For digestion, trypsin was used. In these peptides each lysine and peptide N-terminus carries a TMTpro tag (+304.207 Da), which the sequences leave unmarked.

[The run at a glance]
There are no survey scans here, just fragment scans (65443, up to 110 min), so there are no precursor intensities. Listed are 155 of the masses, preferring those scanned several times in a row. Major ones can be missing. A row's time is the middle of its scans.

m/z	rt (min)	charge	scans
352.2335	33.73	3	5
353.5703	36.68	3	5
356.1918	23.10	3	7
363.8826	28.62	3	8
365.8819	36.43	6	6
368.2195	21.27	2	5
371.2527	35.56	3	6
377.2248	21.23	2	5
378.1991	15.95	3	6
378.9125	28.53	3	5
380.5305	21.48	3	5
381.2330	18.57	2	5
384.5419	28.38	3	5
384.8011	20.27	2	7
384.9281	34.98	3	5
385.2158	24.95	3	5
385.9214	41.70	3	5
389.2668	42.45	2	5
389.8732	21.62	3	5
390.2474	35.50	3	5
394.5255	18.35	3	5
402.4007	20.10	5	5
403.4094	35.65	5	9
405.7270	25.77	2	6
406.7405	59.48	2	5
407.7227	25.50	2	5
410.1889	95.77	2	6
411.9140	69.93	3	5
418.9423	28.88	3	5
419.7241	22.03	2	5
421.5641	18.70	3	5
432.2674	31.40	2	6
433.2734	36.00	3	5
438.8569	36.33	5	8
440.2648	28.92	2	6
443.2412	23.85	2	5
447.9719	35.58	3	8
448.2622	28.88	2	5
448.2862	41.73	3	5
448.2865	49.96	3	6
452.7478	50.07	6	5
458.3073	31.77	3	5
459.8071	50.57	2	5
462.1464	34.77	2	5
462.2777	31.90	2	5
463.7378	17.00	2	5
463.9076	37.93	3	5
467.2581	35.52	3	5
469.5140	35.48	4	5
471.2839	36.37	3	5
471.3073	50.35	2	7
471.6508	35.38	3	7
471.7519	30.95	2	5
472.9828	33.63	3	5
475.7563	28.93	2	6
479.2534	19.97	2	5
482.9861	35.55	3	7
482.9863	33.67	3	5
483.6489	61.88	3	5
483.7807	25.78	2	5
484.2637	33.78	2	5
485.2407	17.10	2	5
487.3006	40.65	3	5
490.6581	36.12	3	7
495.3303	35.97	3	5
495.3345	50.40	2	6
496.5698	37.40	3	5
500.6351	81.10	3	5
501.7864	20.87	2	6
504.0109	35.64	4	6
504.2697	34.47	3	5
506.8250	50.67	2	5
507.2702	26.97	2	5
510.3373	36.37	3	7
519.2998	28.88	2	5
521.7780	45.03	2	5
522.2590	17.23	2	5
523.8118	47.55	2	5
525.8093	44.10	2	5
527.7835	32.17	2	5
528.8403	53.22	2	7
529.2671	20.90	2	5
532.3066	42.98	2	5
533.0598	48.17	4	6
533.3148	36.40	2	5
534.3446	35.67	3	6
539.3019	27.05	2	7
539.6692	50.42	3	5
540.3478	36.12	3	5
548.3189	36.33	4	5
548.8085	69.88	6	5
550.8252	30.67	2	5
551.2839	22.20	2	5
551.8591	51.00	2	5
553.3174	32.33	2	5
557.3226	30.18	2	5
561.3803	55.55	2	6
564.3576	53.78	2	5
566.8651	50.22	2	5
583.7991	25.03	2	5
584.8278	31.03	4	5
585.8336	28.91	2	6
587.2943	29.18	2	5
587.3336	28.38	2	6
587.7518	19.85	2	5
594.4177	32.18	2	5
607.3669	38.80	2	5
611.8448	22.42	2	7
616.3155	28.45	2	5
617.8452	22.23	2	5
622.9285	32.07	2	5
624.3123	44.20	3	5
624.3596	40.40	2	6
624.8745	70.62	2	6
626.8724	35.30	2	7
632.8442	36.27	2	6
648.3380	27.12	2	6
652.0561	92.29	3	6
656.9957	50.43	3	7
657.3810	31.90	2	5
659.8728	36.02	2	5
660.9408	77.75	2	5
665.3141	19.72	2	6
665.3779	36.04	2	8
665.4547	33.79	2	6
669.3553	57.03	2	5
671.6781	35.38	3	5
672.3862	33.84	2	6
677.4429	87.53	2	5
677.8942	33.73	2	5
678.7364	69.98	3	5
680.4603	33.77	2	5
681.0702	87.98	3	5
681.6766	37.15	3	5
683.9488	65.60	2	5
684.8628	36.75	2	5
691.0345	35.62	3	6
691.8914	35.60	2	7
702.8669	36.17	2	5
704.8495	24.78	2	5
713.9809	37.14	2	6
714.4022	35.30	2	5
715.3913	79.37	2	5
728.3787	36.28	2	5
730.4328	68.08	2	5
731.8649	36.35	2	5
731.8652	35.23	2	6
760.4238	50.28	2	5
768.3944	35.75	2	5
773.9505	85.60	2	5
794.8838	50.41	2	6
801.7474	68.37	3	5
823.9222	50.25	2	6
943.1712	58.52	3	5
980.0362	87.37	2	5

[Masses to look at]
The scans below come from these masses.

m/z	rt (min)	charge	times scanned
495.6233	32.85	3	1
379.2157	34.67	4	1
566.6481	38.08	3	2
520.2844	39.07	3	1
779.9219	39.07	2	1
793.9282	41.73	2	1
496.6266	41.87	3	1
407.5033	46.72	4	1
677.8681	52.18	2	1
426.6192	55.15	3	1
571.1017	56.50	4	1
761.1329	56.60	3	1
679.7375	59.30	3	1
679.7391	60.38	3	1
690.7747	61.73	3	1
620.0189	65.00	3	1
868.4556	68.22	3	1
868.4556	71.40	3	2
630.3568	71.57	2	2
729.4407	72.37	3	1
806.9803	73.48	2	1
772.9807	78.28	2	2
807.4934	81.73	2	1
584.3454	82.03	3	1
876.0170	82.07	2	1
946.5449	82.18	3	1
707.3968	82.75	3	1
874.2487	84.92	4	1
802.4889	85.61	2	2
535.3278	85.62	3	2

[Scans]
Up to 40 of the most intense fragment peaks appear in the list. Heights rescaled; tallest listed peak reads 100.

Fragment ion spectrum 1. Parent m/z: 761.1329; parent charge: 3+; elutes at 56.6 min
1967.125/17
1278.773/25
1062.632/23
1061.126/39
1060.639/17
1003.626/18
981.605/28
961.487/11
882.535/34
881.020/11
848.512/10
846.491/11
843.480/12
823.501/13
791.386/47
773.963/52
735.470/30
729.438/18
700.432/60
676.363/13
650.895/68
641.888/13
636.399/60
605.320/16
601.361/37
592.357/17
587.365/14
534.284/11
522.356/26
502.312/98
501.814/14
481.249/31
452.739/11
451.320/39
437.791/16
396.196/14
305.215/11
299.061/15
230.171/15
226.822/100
Possible sequences:
#1 KHEPTVVFVNAK, confident
Peak identities: intact tag 305.215 | b2 2+ 437.791 | y1 451.320 | b3 2+ 502.312 | y2 522.356 | b5-H2O 2+ 592.357 | b5 2+ 601.361 | y3 636.399 | b6-H2O 2+ 641.888 | b6 2+ 650.895 | b7 2+ 700.432 | y4 735.470 | b8 2+ 773.963 | b9 2+ 823.501 | y5 882.535 | y6 981.605 | b3 1003.626 | y9 1278.773

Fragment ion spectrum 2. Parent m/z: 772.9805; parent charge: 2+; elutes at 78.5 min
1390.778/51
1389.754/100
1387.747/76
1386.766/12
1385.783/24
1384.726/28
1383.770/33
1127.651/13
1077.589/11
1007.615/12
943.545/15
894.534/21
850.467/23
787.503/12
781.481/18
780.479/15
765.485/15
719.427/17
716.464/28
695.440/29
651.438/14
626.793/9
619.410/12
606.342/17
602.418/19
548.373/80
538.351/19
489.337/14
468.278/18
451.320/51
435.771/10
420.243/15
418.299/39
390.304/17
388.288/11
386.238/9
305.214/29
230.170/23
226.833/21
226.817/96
Possible sequences:
#1 IALYELSK, confident
Peak identities: intact tag 305.214 | a1 390.304 | b1 418.299 | y1 451.320 | b2 489.337 | y2 538.351 | b3 602.418 | y3 651.438 | b4 765.485 | y4 780.479 | b5 894.534 | y5 943.545 | b6 1007.615
Apparently also in the isolation window: DVSIMPFK/2 at m/z 772.96, with b3 606.342 | y3 695.440 | b4 719.427 | b5 850.467

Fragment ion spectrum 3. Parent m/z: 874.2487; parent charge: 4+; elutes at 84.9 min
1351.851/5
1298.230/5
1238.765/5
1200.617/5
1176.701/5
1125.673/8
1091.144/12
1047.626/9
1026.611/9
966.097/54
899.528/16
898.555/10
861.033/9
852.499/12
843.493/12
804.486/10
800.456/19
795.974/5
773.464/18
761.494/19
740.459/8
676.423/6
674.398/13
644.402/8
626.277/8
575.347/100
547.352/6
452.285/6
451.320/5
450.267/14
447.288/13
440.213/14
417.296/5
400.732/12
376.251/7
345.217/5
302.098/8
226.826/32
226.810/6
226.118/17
Possible sequences:
#1 AAQPQVDEGLSYPLLQQLLVQHPGKR, confident
Peak identities: internal-QP 226.118 | internal-DEG 302.098 | b1 376.251 | internal-PQVD 440.213 | b2 447.288 | internal-PLLQ 452.285 | a3 547.352 | b3 575.347 | internal-PQVDEG 626.277 | y14 3+ 644.402 | y9 2+ 676.423 | y10 2+ 740.459 | y4 761.494 | y11-NH3 2+ 795.974 | b5 800.456 | y11 2+ 804.486 | y12 2+ 861.033 | y5 898.555 | b6 899.528 | y14 2+ 966.097 | y6 1026.611 | y15 2+ 1047.626 | y16 2+ 1091.144 | y7 1125.673 | b9 1200.617 | y8 1238.765 | y20 2+ 1298.230 | y9 1351.851

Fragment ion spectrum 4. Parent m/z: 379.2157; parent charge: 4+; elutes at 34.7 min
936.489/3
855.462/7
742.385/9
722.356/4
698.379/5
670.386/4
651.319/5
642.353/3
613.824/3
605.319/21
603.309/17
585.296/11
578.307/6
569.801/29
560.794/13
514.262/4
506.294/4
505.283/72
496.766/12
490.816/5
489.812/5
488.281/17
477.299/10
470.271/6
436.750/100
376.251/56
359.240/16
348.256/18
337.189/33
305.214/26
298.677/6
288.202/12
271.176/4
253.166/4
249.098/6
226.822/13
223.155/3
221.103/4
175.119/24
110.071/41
Possible sequences:
#1 AEHLRDEAIR, confident
Peak identities: imm(H) 110.071 | y1 175.119 | y2-NH3 271.176 | y2 288.202 | intact tag 305.214 | y8 3+ 337.189 | a1 348.256 | y3 359.240 | b1 376.251 | y7 2+ 436.750 | y4-H2O 470.271 | a2 477.299 | y4 488.281 | y8-NH3 2+ 496.766 | y8 2+ 505.283 | internal-LRDE 514.262 | y9-H2O 2+ 560.794 | y9 2+ 569.801 | b7 2+ 578.307 | y5-H2O 585.296 | y5 603.309 | b8 2+ 613.824 | b3 642.353 | y6-NH3 742.385 | y7-NH3 855.462

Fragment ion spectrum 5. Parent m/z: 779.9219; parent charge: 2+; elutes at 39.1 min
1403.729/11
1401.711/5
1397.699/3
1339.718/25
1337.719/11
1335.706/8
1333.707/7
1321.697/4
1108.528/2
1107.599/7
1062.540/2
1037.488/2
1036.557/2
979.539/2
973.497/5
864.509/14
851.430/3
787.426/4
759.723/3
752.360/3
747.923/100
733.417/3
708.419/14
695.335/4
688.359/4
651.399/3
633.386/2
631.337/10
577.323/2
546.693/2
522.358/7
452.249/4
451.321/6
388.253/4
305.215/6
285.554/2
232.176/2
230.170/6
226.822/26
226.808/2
Possible sequences:
#1 M(ox)AGDGVGEAK, confident
Peak identities: intact tag 305.215 | y1 451.321 | b1 452.249 | y2 522.358 | b4-CH4SO 631.337 | y3-H2O 633.386 | y3 651.399 | b5-CH4SO 688.359 | b4 695.335 | y4 708.419 | p-CH4SO 2+ 747.923 | b5 752.360 | b6-CH4SO 787.426 | b6 851.430 | y6 864.509 | b8-CH4SO 973.497 | y7 979.539 | y8 1036.557 | b8 1037.488 | y9 1107.599 | b9 1108.528

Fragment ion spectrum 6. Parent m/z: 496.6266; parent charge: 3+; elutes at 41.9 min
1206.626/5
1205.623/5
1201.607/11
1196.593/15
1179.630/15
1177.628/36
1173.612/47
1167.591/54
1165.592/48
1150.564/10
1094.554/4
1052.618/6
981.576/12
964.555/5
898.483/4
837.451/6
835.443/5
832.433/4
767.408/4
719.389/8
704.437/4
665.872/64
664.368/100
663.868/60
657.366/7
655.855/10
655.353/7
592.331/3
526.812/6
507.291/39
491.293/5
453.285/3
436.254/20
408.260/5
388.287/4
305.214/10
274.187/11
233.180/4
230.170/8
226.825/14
Possible sequences:
#1 MAPYNKR, probable
Peak identities: intact tag 305.214 | a1 408.260 | b1 436.254 | y5 2+ 491.293 | b2 507.291 | y6 2+ 526.812 | y3-NH3 704.437 | b4 767.408 | y5-NH3 964.555 | y5 981.576 | y6 1052.618

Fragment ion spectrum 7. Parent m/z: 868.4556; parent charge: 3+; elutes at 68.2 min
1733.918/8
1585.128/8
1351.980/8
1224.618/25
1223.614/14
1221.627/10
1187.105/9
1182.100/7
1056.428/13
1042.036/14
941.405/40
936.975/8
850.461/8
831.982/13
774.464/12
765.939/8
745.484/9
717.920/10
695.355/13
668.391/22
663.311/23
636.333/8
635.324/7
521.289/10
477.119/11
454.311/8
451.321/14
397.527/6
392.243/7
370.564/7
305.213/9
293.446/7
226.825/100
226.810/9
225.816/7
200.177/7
Possible sequences:
#1 SEPIKGDVLN(deam)YDEVMER, confident
Peak identities: intact tag 305.213 | b1 392.243 | b2 521.289 | y5 663.311 | b7 2+ 668.391 | b8 2+ 717.920 | b9 2+ 774.464 | b10 2+ 831.982 | y13 2+ 936.975 | y7 941.405 | y15 2+ 1042.036 | y8 1056.428

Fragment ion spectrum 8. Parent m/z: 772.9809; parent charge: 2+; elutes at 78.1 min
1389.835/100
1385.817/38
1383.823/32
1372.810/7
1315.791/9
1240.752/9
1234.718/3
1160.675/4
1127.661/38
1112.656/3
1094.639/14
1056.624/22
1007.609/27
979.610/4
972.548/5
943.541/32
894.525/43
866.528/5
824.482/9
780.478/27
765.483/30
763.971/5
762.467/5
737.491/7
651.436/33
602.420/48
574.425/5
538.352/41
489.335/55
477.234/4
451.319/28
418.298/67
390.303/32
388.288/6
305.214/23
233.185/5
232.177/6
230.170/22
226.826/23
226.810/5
Same precursor as scan 2 and at about the same time. Recurring here: that scan's b4, b5, b6, y1, y2, y3, y4 and y5.
Possible sequences:
#1 IALYELSK, confident
Peak identities: intact tag 305.214 | a1 390.303 | b1 418.298 | y1 451.319 | internal-ALYE 477.234 | b2 489.335 | y2 538.352 | a3 574.425 | b3 602.420 | y3 651.436 | a4 737.491 | y4-H2O 762.467 | p-H2O 2+ 763.971 | b4 765.483 | y4 780.478 | a5 866.528 | b5 894.525 | y5 943.541 | a6 979.610 | b6 1007.609 | y6 1056.624 | b7 1094.639 | y7 1127.661

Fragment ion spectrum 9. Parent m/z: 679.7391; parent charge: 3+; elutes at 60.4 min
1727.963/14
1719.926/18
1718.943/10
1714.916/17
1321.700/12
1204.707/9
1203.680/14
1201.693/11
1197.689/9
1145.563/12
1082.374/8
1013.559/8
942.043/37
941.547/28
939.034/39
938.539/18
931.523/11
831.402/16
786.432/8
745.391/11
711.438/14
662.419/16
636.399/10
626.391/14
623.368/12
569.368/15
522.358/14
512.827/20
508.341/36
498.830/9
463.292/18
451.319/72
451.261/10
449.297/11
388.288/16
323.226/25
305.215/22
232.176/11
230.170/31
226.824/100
Possible sequences:
#1 KGMVLNYN(deam)GK, confident
Peak identities: intact tag 305.215 | y1 451.319 | b3 2+ 463.292 | y2 508.341 | b4 2+ 512.827 | b5 2+ 569.368 | y3 623.368 | b6 2+ 626.391 | y4 786.432 | y6 1013.559

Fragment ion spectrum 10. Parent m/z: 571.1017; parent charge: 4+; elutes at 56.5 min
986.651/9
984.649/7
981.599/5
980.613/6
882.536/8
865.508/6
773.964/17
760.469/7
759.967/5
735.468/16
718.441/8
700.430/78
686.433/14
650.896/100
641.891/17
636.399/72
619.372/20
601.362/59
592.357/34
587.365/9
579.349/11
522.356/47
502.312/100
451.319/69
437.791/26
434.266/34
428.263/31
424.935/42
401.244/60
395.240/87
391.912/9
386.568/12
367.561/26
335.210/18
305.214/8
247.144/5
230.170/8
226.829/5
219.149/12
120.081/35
Same neutral mass as scan 1, at another charge and at about the same time. The peaks in common include scan 1's b7 2+, b8 2+, y1, y2, y3, y4, y5 and y6.
Possible sequences:
#1 KHEPTVVFVNAK, confident
Peak identities: imm(F) 120.081 | internal-VF-CO 219.149 | internal-VF 247.144 | intact tag 305.214 | b3 3+ 335.210 | b4 3+ 367.561 | b5 3+ 401.244 | b6 3+ 434.266 | b2 2+ 437.791 | y1 451.319 | b3 2+ 502.312 | y2 522.356 | b5-H2O 2+ 592.357 | b5 2+ 601.362 | y3-NH3 619.372 | y3 636.399 | b6-H2O 2+ 641.891 | b6 2+ 650.896 | b7 2+ 700.430 | y4-NH3 718.441 | y4 735.468 | b8 2+ 773.964 | y5-NH3 865.508 | y5 882.536 | y6 981.599

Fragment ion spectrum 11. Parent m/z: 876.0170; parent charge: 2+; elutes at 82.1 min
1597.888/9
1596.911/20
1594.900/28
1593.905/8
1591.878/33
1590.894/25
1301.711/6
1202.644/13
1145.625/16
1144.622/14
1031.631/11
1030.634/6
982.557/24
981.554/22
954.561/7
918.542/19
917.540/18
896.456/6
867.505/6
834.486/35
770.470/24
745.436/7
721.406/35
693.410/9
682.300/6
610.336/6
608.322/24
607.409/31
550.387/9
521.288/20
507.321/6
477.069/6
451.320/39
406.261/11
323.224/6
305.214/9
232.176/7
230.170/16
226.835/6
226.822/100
Possible sequences:
#1 TDSLLFYGVK, confident
Peak identities: intact tag 305.214 | b1 406.261 | y1 451.320 | b2 521.288 | y2 550.387 | y3 607.409 | b3 608.322 | a4 693.410 | b4 721.406 | y4 770.470 | b5 834.486 | p-NH3 2+ 867.505 | y5 917.540 | y5 M+1 918.542 | b6 981.554 | b6 M+1 982.557 | y6 1030.634 | b7 1144.622 | b7 M+1 1145.625

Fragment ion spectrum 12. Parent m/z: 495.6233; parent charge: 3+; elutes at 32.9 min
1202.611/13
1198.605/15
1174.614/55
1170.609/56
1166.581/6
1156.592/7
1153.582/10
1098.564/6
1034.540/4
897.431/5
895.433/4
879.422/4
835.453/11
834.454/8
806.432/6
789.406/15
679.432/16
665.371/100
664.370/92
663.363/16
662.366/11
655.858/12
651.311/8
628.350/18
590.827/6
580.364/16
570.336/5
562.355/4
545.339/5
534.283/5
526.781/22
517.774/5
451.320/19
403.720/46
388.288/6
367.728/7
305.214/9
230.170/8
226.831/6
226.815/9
Possible sequences:
#1 TREDVEK, probable
Peak identities: intact tag 305.214 | b4 2+ 403.720 | y1 451.320 | b6 2+ 517.774 | b2-NH3 545.339 | y2-H2O 562.355 | y2 580.364 | y3 679.432 | b4-NH3 789.406 | b4 806.432 | b6 1034.540

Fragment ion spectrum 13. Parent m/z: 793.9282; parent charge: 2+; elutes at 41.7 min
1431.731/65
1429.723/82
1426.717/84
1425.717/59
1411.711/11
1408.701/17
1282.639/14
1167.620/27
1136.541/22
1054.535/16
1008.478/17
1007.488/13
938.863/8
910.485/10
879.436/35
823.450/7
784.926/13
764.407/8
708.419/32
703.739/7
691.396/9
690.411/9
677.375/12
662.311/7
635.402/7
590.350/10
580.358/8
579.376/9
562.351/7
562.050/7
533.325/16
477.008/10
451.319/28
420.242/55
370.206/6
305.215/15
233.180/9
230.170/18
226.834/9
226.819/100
Possible sequences:
#1 DLGSSDQ(deam)QK, likely
#2 DLGSSDQQ(deam)K, unlikely
Peak identities, taking the likeliest candidate: intact tag 305.215 | b1 420.242 | y1 451.319 | b2 533.325 | a3 562.351 | y2 579.376 | b3 590.350 | b4 677.375 | y3-H2O 690.411 | y3-NH3 691.396 | y3 708.419 | b5 764.407 | p-H2O 2+ 784.926 | y4 823.450 | b6 879.436 | y5 910.485 | b7 1008.478 | y7 1054.535 | b8 1136.541 | y8 1167.620

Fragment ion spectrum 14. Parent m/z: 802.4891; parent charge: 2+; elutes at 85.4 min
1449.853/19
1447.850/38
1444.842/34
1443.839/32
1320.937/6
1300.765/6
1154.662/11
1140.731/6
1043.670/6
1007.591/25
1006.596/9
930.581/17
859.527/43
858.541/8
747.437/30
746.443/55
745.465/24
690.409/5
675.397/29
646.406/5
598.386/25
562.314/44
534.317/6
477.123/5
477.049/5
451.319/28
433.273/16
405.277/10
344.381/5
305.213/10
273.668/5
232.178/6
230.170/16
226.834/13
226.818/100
Possible sequences:
#1 QEIAIFFK, confident
Peak identities: intact tag 305.213 | a1 405.277 | b1 433.273 | y1 451.319 | a2 534.317 | b2 562.314 | y2 598.386 | b3 675.397 | y3 745.465 | b4 746.443 | y4 858.541 | b5 859.527 | b6 1006.596 | y7-NH3 1154.662

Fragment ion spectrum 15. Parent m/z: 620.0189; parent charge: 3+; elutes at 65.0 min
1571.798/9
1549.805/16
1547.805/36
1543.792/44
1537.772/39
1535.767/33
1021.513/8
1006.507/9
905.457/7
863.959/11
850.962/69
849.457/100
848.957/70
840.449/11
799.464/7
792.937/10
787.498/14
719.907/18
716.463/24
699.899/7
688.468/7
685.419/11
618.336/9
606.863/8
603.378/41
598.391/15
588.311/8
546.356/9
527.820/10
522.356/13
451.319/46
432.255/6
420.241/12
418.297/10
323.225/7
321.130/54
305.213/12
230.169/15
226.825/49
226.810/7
Possible sequences:
#1 DKTTWWTGVR, probable
Peak identities: intact tag 305.213 | b1 420.241 | y4 432.255 | b4 2+ 527.820 | y5 618.336 | y9 2+ 719.907 | b8 2+ 792.937 | y7 905.457 | y8 1006.507

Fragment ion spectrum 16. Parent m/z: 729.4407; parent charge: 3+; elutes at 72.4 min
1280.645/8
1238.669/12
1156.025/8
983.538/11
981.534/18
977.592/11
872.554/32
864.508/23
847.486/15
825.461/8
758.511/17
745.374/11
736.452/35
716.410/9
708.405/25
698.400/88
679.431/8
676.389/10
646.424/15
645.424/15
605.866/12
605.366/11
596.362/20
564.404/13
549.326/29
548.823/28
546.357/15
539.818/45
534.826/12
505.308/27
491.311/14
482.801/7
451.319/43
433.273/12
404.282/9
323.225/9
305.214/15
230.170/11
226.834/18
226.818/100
Possible sequences:
#1 QLVLNHSLIQGDLK, confident
Peak identities: intact tag 305.214 | b1 433.273 | y1 451.319 | b6 2+ 505.308 | b7-H2O 2+ 539.818 | b2 546.357 | b7 2+ 548.823 | b7 2+ M+1 549.326 | y2 564.404 | b8-H2O 2+ 596.362 | b8 2+ 605.366 | b8 2+ M+1 605.866 | b3 645.424 | y3 679.431 | y4 736.452 | b4 758.511 | y5-NH3 847.486 | y5 864.508 | b5 872.554 | y6 977.592

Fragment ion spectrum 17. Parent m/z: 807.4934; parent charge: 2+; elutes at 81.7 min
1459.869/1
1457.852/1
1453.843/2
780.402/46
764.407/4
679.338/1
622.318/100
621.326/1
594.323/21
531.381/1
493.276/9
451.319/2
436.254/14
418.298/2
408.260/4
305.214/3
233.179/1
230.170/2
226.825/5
Possible sequences:
#1 LIASMETLK, probable
Peak identities: intact tag 305.214 | b1 418.298 | y1 451.319 | b2 531.381

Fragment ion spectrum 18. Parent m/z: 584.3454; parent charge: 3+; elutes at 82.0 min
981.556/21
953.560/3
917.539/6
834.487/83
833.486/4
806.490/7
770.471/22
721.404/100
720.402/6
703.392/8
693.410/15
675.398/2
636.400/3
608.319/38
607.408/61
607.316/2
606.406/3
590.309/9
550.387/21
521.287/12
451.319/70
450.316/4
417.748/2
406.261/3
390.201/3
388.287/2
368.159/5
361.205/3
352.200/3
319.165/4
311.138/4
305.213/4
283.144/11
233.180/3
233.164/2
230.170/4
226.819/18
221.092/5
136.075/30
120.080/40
Same neutral mass as scan 11, at another charge and at about the same time. The peaks in common include that scan's b4, b5, b6, y1, y2, y3, y4 and y5.
Possible sequences:
#1 TDSLLFYGVK, confident
Peak identities: imm(F) 120.080 | imm(Y) 136.075 | internal-YG 221.092 | internal-FY-CO 283.144 | intact tag 305.213 | internal-FY 311.138 | internal-FYG 368.159 | b1 406.261 | y1 451.319 | b2 521.287 | y2 550.387 | b3-H2O 590.309 | y3 607.408 | b3 608.319 | a4 693.410 | b4-H2O 703.392 | b4 721.404 | y4 770.471 | a5 806.490 | b5 834.487 | y5 917.539 | a6 953.560 | b6 981.556

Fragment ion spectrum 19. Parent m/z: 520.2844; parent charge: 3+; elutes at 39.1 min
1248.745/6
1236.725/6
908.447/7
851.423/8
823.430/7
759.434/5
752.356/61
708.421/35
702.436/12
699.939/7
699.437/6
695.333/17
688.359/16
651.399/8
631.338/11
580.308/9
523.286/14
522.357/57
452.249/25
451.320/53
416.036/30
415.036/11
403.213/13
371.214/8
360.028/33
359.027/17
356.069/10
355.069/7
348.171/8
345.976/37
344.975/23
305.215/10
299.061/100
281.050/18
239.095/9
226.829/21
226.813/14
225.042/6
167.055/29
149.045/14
The same neutral mass as scan 5, at another charge and at about the same time. Shared peaks include that scan's b1, b4, b5, b6, y1, y2, y3 and y4.
Possible sequences:
#1 M(ox)AGDGVGEAK, confident
Peak identities: intact tag 305.215 | y1 451.320 | b1 452.249 | y2 522.357 | b2 523.286 | b3 580.308 | b4-CH4SO 631.338 | y3 651.399 | b5-CH4SO 688.359 | b4 695.333 | y4 708.421 | b5 752.356 | a6 823.430 | b6 851.423 | b7 908.447

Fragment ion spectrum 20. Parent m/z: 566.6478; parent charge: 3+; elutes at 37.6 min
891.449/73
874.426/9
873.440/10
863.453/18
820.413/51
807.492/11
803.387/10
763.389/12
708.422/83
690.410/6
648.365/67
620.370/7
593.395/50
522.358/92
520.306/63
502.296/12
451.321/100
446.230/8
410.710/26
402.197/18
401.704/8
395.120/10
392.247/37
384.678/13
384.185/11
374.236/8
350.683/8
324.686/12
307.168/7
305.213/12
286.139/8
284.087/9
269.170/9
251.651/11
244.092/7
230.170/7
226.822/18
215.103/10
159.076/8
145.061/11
Possible sequences:
#1 SQQN(deam)GAVDAAK, confident
Peak identities: internal-VD 215.103 | internal-QN(deam) 244.092 | internal-AVD 286.139 | intact tag 305.213 | b1 392.247 | y1 451.321 | b2-H2O 502.296 | b2 520.306 | y2 522.358 | y3 593.395 | a3 620.370 | b3 648.365 | y4-H2O 690.410 | y4 708.422 | b4 763.389 | b5-NH3 803.387 | y5 807.492 | b5 820.413 | a6 863.453 | b6-H2O 873.440 | b6-NH3 874.426 | b6 891.449

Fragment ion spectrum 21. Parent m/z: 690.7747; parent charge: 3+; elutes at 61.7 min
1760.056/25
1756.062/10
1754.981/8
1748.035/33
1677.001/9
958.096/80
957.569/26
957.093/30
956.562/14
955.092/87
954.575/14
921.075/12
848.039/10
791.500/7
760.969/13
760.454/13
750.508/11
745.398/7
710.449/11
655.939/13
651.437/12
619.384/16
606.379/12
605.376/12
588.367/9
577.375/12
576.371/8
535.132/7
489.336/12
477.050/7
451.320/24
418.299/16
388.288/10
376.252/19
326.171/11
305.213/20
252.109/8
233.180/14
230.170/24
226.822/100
Possible sequences:
#1 ALEAAGAKVTVK, confident
Peak identities: intact tag 305.213 | b1 376.252 | y1 451.320 | b2 489.336 | y3 651.437 | y7 2+ 655.939 | b9 2+ 710.449 | y4 750.508 | b5 760.454 | b10 2+ 760.969 | y10 2+ 791.500 | y11 2+ 848.039

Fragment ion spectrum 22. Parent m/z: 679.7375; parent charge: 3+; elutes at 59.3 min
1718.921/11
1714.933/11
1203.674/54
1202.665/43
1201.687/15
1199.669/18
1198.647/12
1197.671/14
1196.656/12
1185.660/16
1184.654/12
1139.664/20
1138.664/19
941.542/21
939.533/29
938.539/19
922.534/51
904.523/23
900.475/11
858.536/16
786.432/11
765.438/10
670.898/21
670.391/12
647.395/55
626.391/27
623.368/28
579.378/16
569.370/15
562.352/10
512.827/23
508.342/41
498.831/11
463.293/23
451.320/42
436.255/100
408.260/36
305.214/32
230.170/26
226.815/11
Same precursor as scan 9. Shared peaks include scan 9's b3 2+, b4 2+, b5 2+, b6 2+, y1, y2, y3 and y4.
Possible sequences:
#1 KGMVLNYN(deam)GK, confident
Peak identities: intact tag 305.214 | y1 451.320 | b3 2+ 463.293 | y2 508.342 | b4 2+ 512.827 | b5 2+ 569.370 | y3 623.368 | b6 2+ 626.391 | b8 2+ 765.438 | y4 786.432 | y5 900.475

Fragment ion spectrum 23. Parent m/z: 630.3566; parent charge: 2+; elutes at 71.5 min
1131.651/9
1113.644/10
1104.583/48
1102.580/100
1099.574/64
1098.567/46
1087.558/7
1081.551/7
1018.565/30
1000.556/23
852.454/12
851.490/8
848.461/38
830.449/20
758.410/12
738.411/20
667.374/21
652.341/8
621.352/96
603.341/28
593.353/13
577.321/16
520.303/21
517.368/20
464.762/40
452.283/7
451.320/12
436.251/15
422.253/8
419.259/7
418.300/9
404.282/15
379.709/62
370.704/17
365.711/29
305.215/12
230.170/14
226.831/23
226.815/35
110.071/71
Possible sequences:
#1 FTNALSFR, probable
Peak identities: intact tag 305.215 | b1 452.283 | p-H2O 2+ 621.352 | b3 667.374 | b4 738.411 | b5 851.490

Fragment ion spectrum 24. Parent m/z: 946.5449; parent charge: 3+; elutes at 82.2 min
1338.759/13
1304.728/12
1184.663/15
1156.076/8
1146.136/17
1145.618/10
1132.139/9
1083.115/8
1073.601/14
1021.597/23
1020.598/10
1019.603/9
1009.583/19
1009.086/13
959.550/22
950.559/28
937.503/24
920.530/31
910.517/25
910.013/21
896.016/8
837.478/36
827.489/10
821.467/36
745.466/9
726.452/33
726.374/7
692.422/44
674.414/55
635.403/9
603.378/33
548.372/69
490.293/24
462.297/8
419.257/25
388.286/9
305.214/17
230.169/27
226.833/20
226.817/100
Possible sequences:
#1 NALAYLAYSDKVVEGSPK, confident
Peak identities: intact tag 305.214 | b1 419.257 | a2 462.297 | b2 490.293 | y2 548.372 | b3 603.378 | y3 635.403 | b4 674.414 | y4 692.422 | y8 2+ 726.452 | y5 821.467 | y10 2+ 827.489 | b5 837.478 | b11 2+ 910.013 | b11 2+ M+1 910.517 | y6 920.530 | b6 950.559 | b12 2+ 959.550 | b13 2+ 1009.086 | b13 2+ M+1 1009.583 | y7 1019.603 | b7 1021.597 | b14 2+ 1073.601 | b16 2+ 1145.618 | b8 1184.663

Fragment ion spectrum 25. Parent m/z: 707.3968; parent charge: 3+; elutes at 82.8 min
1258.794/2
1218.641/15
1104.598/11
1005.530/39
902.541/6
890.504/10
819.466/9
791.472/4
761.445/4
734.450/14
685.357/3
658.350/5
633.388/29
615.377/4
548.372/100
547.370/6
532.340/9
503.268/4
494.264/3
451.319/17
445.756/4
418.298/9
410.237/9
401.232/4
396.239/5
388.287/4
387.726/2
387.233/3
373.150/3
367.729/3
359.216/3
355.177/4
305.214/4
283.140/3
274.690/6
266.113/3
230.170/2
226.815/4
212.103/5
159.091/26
Possible sequences:
#1 INTWADVNPAWPK, confident
Peak identities: imm(W) 159.091 | internal-NP 212.103 | y2 2+ 274.690 | internal-NPA 283.140 | intact tag 305.214 | internal-PAW 355.177 | y3-NH3 2+ 359.216 | y3 2+ 367.729 | internal-WAD 373.150 | b1 418.298 | y1 451.319 | b2 532.340 | y2 548.372 | b3-H2O 615.377 | b3 633.388 | y3 734.450 | a4 791.472 | b4 819.466 | b5 890.504 | y5 902.541 | b6 1005.530 | b7 1104.598 | b8 1218.641

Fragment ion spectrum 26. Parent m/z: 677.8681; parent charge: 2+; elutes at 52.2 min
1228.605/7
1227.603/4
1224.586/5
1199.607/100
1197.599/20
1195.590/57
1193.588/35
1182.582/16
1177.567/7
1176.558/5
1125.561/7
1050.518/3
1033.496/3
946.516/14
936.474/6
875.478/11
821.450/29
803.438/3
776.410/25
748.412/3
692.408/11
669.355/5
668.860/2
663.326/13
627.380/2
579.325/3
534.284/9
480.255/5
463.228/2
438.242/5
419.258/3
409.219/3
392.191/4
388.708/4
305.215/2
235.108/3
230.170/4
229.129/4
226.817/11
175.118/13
Possible sequences:
#1 NDELVAYAR, confident
Peak identities: y1 175.118 | y2-NH3 229.129 | intact tag 305.215 | y3-NH3 392.191 | y3 409.219 | b1 419.258 | y4-NH3 463.228 | y4 480.255 | b2 534.284 | y5 579.325 | b3 663.326 | p-H2O 2+ 668.860 | p-NH3 2+ 669.355 | y6 692.408 | a4 748.412 | b4 776.410 | y7-H2O 803.438 | y7 821.450 | b5 875.478 | y8 936.474 | b6 946.516

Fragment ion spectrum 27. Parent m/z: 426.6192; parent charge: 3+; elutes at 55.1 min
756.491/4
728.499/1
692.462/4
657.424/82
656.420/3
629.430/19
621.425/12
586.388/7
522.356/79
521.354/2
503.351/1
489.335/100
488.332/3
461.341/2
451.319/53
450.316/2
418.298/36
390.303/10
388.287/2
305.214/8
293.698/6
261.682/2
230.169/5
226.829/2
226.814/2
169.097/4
Possible sequences:
#1 IAPAVAK, confident
Peak identities: internal-AP 169.097 | y2 2+ 261.682 | intact tag 305.214 | a1 390.303 | b1 418.298 | y1 451.319 | a2 461.341 | b2 489.335 | y2 522.356 | b3 586.388 | y3 621.425 | a4 629.430 | b4 657.424 | y4 692.462 | a5 728.499 | b5 756.491

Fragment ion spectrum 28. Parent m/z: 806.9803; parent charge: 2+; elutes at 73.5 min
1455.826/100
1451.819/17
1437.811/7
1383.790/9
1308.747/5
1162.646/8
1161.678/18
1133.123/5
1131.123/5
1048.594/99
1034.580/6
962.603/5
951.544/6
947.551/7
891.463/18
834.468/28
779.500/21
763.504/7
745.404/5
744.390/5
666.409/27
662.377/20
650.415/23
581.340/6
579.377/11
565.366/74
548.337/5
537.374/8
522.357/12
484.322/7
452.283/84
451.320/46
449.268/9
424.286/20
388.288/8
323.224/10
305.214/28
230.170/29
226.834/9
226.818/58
Possible sequences:
#1 FLPGDLSQK, confident
Peak identities: intact tag 305.214 | a1 424.286 | y1 451.320 | b1 452.283 | a2 537.374 | b2 565.366 | y2 579.377 | y8 2+ 581.340 | y3 666.409 | y4 779.500 | b5 834.468 | b6 947.551 | y6 951.544 | b7 1034.580 | y7 1048.594 | y8 1161.678 | b8 1162.646

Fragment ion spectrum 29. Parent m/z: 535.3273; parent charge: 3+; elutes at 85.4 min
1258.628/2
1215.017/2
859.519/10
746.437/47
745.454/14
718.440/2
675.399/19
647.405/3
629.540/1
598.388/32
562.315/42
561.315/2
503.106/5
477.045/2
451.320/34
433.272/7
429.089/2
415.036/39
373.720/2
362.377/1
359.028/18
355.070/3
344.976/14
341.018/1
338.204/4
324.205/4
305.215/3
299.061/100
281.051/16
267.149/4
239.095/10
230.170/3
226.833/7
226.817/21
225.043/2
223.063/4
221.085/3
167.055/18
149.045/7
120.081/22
Same neutral mass as scan 14, in a different charge state and at about the same time. Shared peaks include that scan's b1, b2, b3, b4, b5, y1, y2 and y3.
Possible sequences:
#1 QEIAIFFK, confident
Peak identities: imm(F) 120.081 | intact tag 305.215 | b1 433.272 | y1 451.320 | b2 562.315 | y2 598.388 | a3 647.405 | b3 675.399 | a4 718.440 | y3 745.454 | b4 746.437 | b5 859.519

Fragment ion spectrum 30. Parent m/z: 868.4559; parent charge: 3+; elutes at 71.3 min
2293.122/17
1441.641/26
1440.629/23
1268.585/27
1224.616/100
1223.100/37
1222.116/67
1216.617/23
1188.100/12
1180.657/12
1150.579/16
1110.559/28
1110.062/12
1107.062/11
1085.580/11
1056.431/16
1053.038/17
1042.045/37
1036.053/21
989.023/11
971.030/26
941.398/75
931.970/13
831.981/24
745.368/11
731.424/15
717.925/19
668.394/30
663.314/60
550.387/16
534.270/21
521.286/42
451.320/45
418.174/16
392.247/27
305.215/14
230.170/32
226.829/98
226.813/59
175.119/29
Same precursor as scan 7, but 3 min later. Shared peaks include scan 7's b2, b7 2+, b8 2+, b10 2+, y5, y7, y8 and y15 2+.
Possible sequences:
#1 SEPIKGDVLN(deam)YDEVMER, confident
Peak identities: y1 175.119 | intact tag 305.215 | b1 392.247 | y3-NH3 418.174 | b2 521.286 | y4 534.270 | y5 663.314 | b7 2+ 668.394 | b8 2+ 717.925 | b4 731.424 | b10 2+ 831.981 | y7 941.398 | b12 2+ 971.030 | y15 2+ 1042.045 | y8 1056.431 | y10 1268.585 | y12 1440.629 | y12 M+1 1441.641

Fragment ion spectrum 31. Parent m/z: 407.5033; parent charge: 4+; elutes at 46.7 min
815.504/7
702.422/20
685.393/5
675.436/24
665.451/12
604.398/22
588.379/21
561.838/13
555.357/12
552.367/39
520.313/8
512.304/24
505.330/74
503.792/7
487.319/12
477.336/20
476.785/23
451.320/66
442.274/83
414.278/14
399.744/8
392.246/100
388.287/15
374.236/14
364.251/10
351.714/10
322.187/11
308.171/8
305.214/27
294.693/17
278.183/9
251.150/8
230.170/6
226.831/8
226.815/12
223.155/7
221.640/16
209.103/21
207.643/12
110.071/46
Possible sequences:
#1 SIVAHLNHK, confident
Peak identities: imm(H) 110.071 | internal-AH 209.103 | internal-HL-CO 223.155 | internal-HL 251.150 | y2 2+ 294.693 | intact tag 305.214 | internal-VAH 308.171 | internal-AHL 322.187 | y3 2+ 351.714 | a1 364.251 | b1 392.246 | y4-NH3 2+ 399.744 | y1 451.320 | y5 2+ 476.785 | a2 477.336 | b2-H2O 487.319 | y6-NH3 2+ 503.792 | b2 505.330 | y6 2+ 512.304 | b7 2+ 520.313 | y7 2+ 561.838 | y2 588.379 | b3 604.398 | b4 675.436 | y3-NH3 685.393 | y3 702.422 | y4 815.504

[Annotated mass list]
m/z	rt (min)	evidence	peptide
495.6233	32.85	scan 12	TREDVEK
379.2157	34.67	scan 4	AEHLRDEAIR
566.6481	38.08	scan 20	SQQN(deam)GAVDAAK
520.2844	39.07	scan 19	M(ox)AGDGVGEAK
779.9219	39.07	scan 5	M(ox)AGDGVGEAK
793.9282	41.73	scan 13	DLGSSDQ(deam)QK (site uncertain)
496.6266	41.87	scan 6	MAPYNKR
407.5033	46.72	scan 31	SIVAHLNHK
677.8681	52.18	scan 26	NDELVAYAR
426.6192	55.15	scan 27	IAPAVAK
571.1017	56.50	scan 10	KHEPTVVFVNAK
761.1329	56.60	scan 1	KHEPTVVFVNAK
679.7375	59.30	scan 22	KGMVLNYN(deam)GK
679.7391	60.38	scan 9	KGMVLNYN(deam)GK
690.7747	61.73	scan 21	ALEAAGAKVTVK
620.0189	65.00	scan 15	DKTTWWTGVR
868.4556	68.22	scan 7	SEPIKGDVLN(deam)YDEVMER
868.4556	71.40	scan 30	SEPIKGDVLN(deam)YDEVMER
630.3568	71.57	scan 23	FTNALSFR
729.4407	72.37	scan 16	QLVLNHSLIQGDLK
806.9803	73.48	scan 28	FLPGDLSQK
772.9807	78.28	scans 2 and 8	IALYELSK
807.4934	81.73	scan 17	LIASMETLK
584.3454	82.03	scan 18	TDSLLFYGVK
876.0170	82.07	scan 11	TDSLLFYGVK
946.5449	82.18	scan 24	NALAYLAYSDKVVEGSPK
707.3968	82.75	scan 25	INTWADVNPAWPK
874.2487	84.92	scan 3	AAQPQVDEGLSYPLLQQLLVQHPGKR
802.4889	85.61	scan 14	QEIAIFFK
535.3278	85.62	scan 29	QEIAIFFK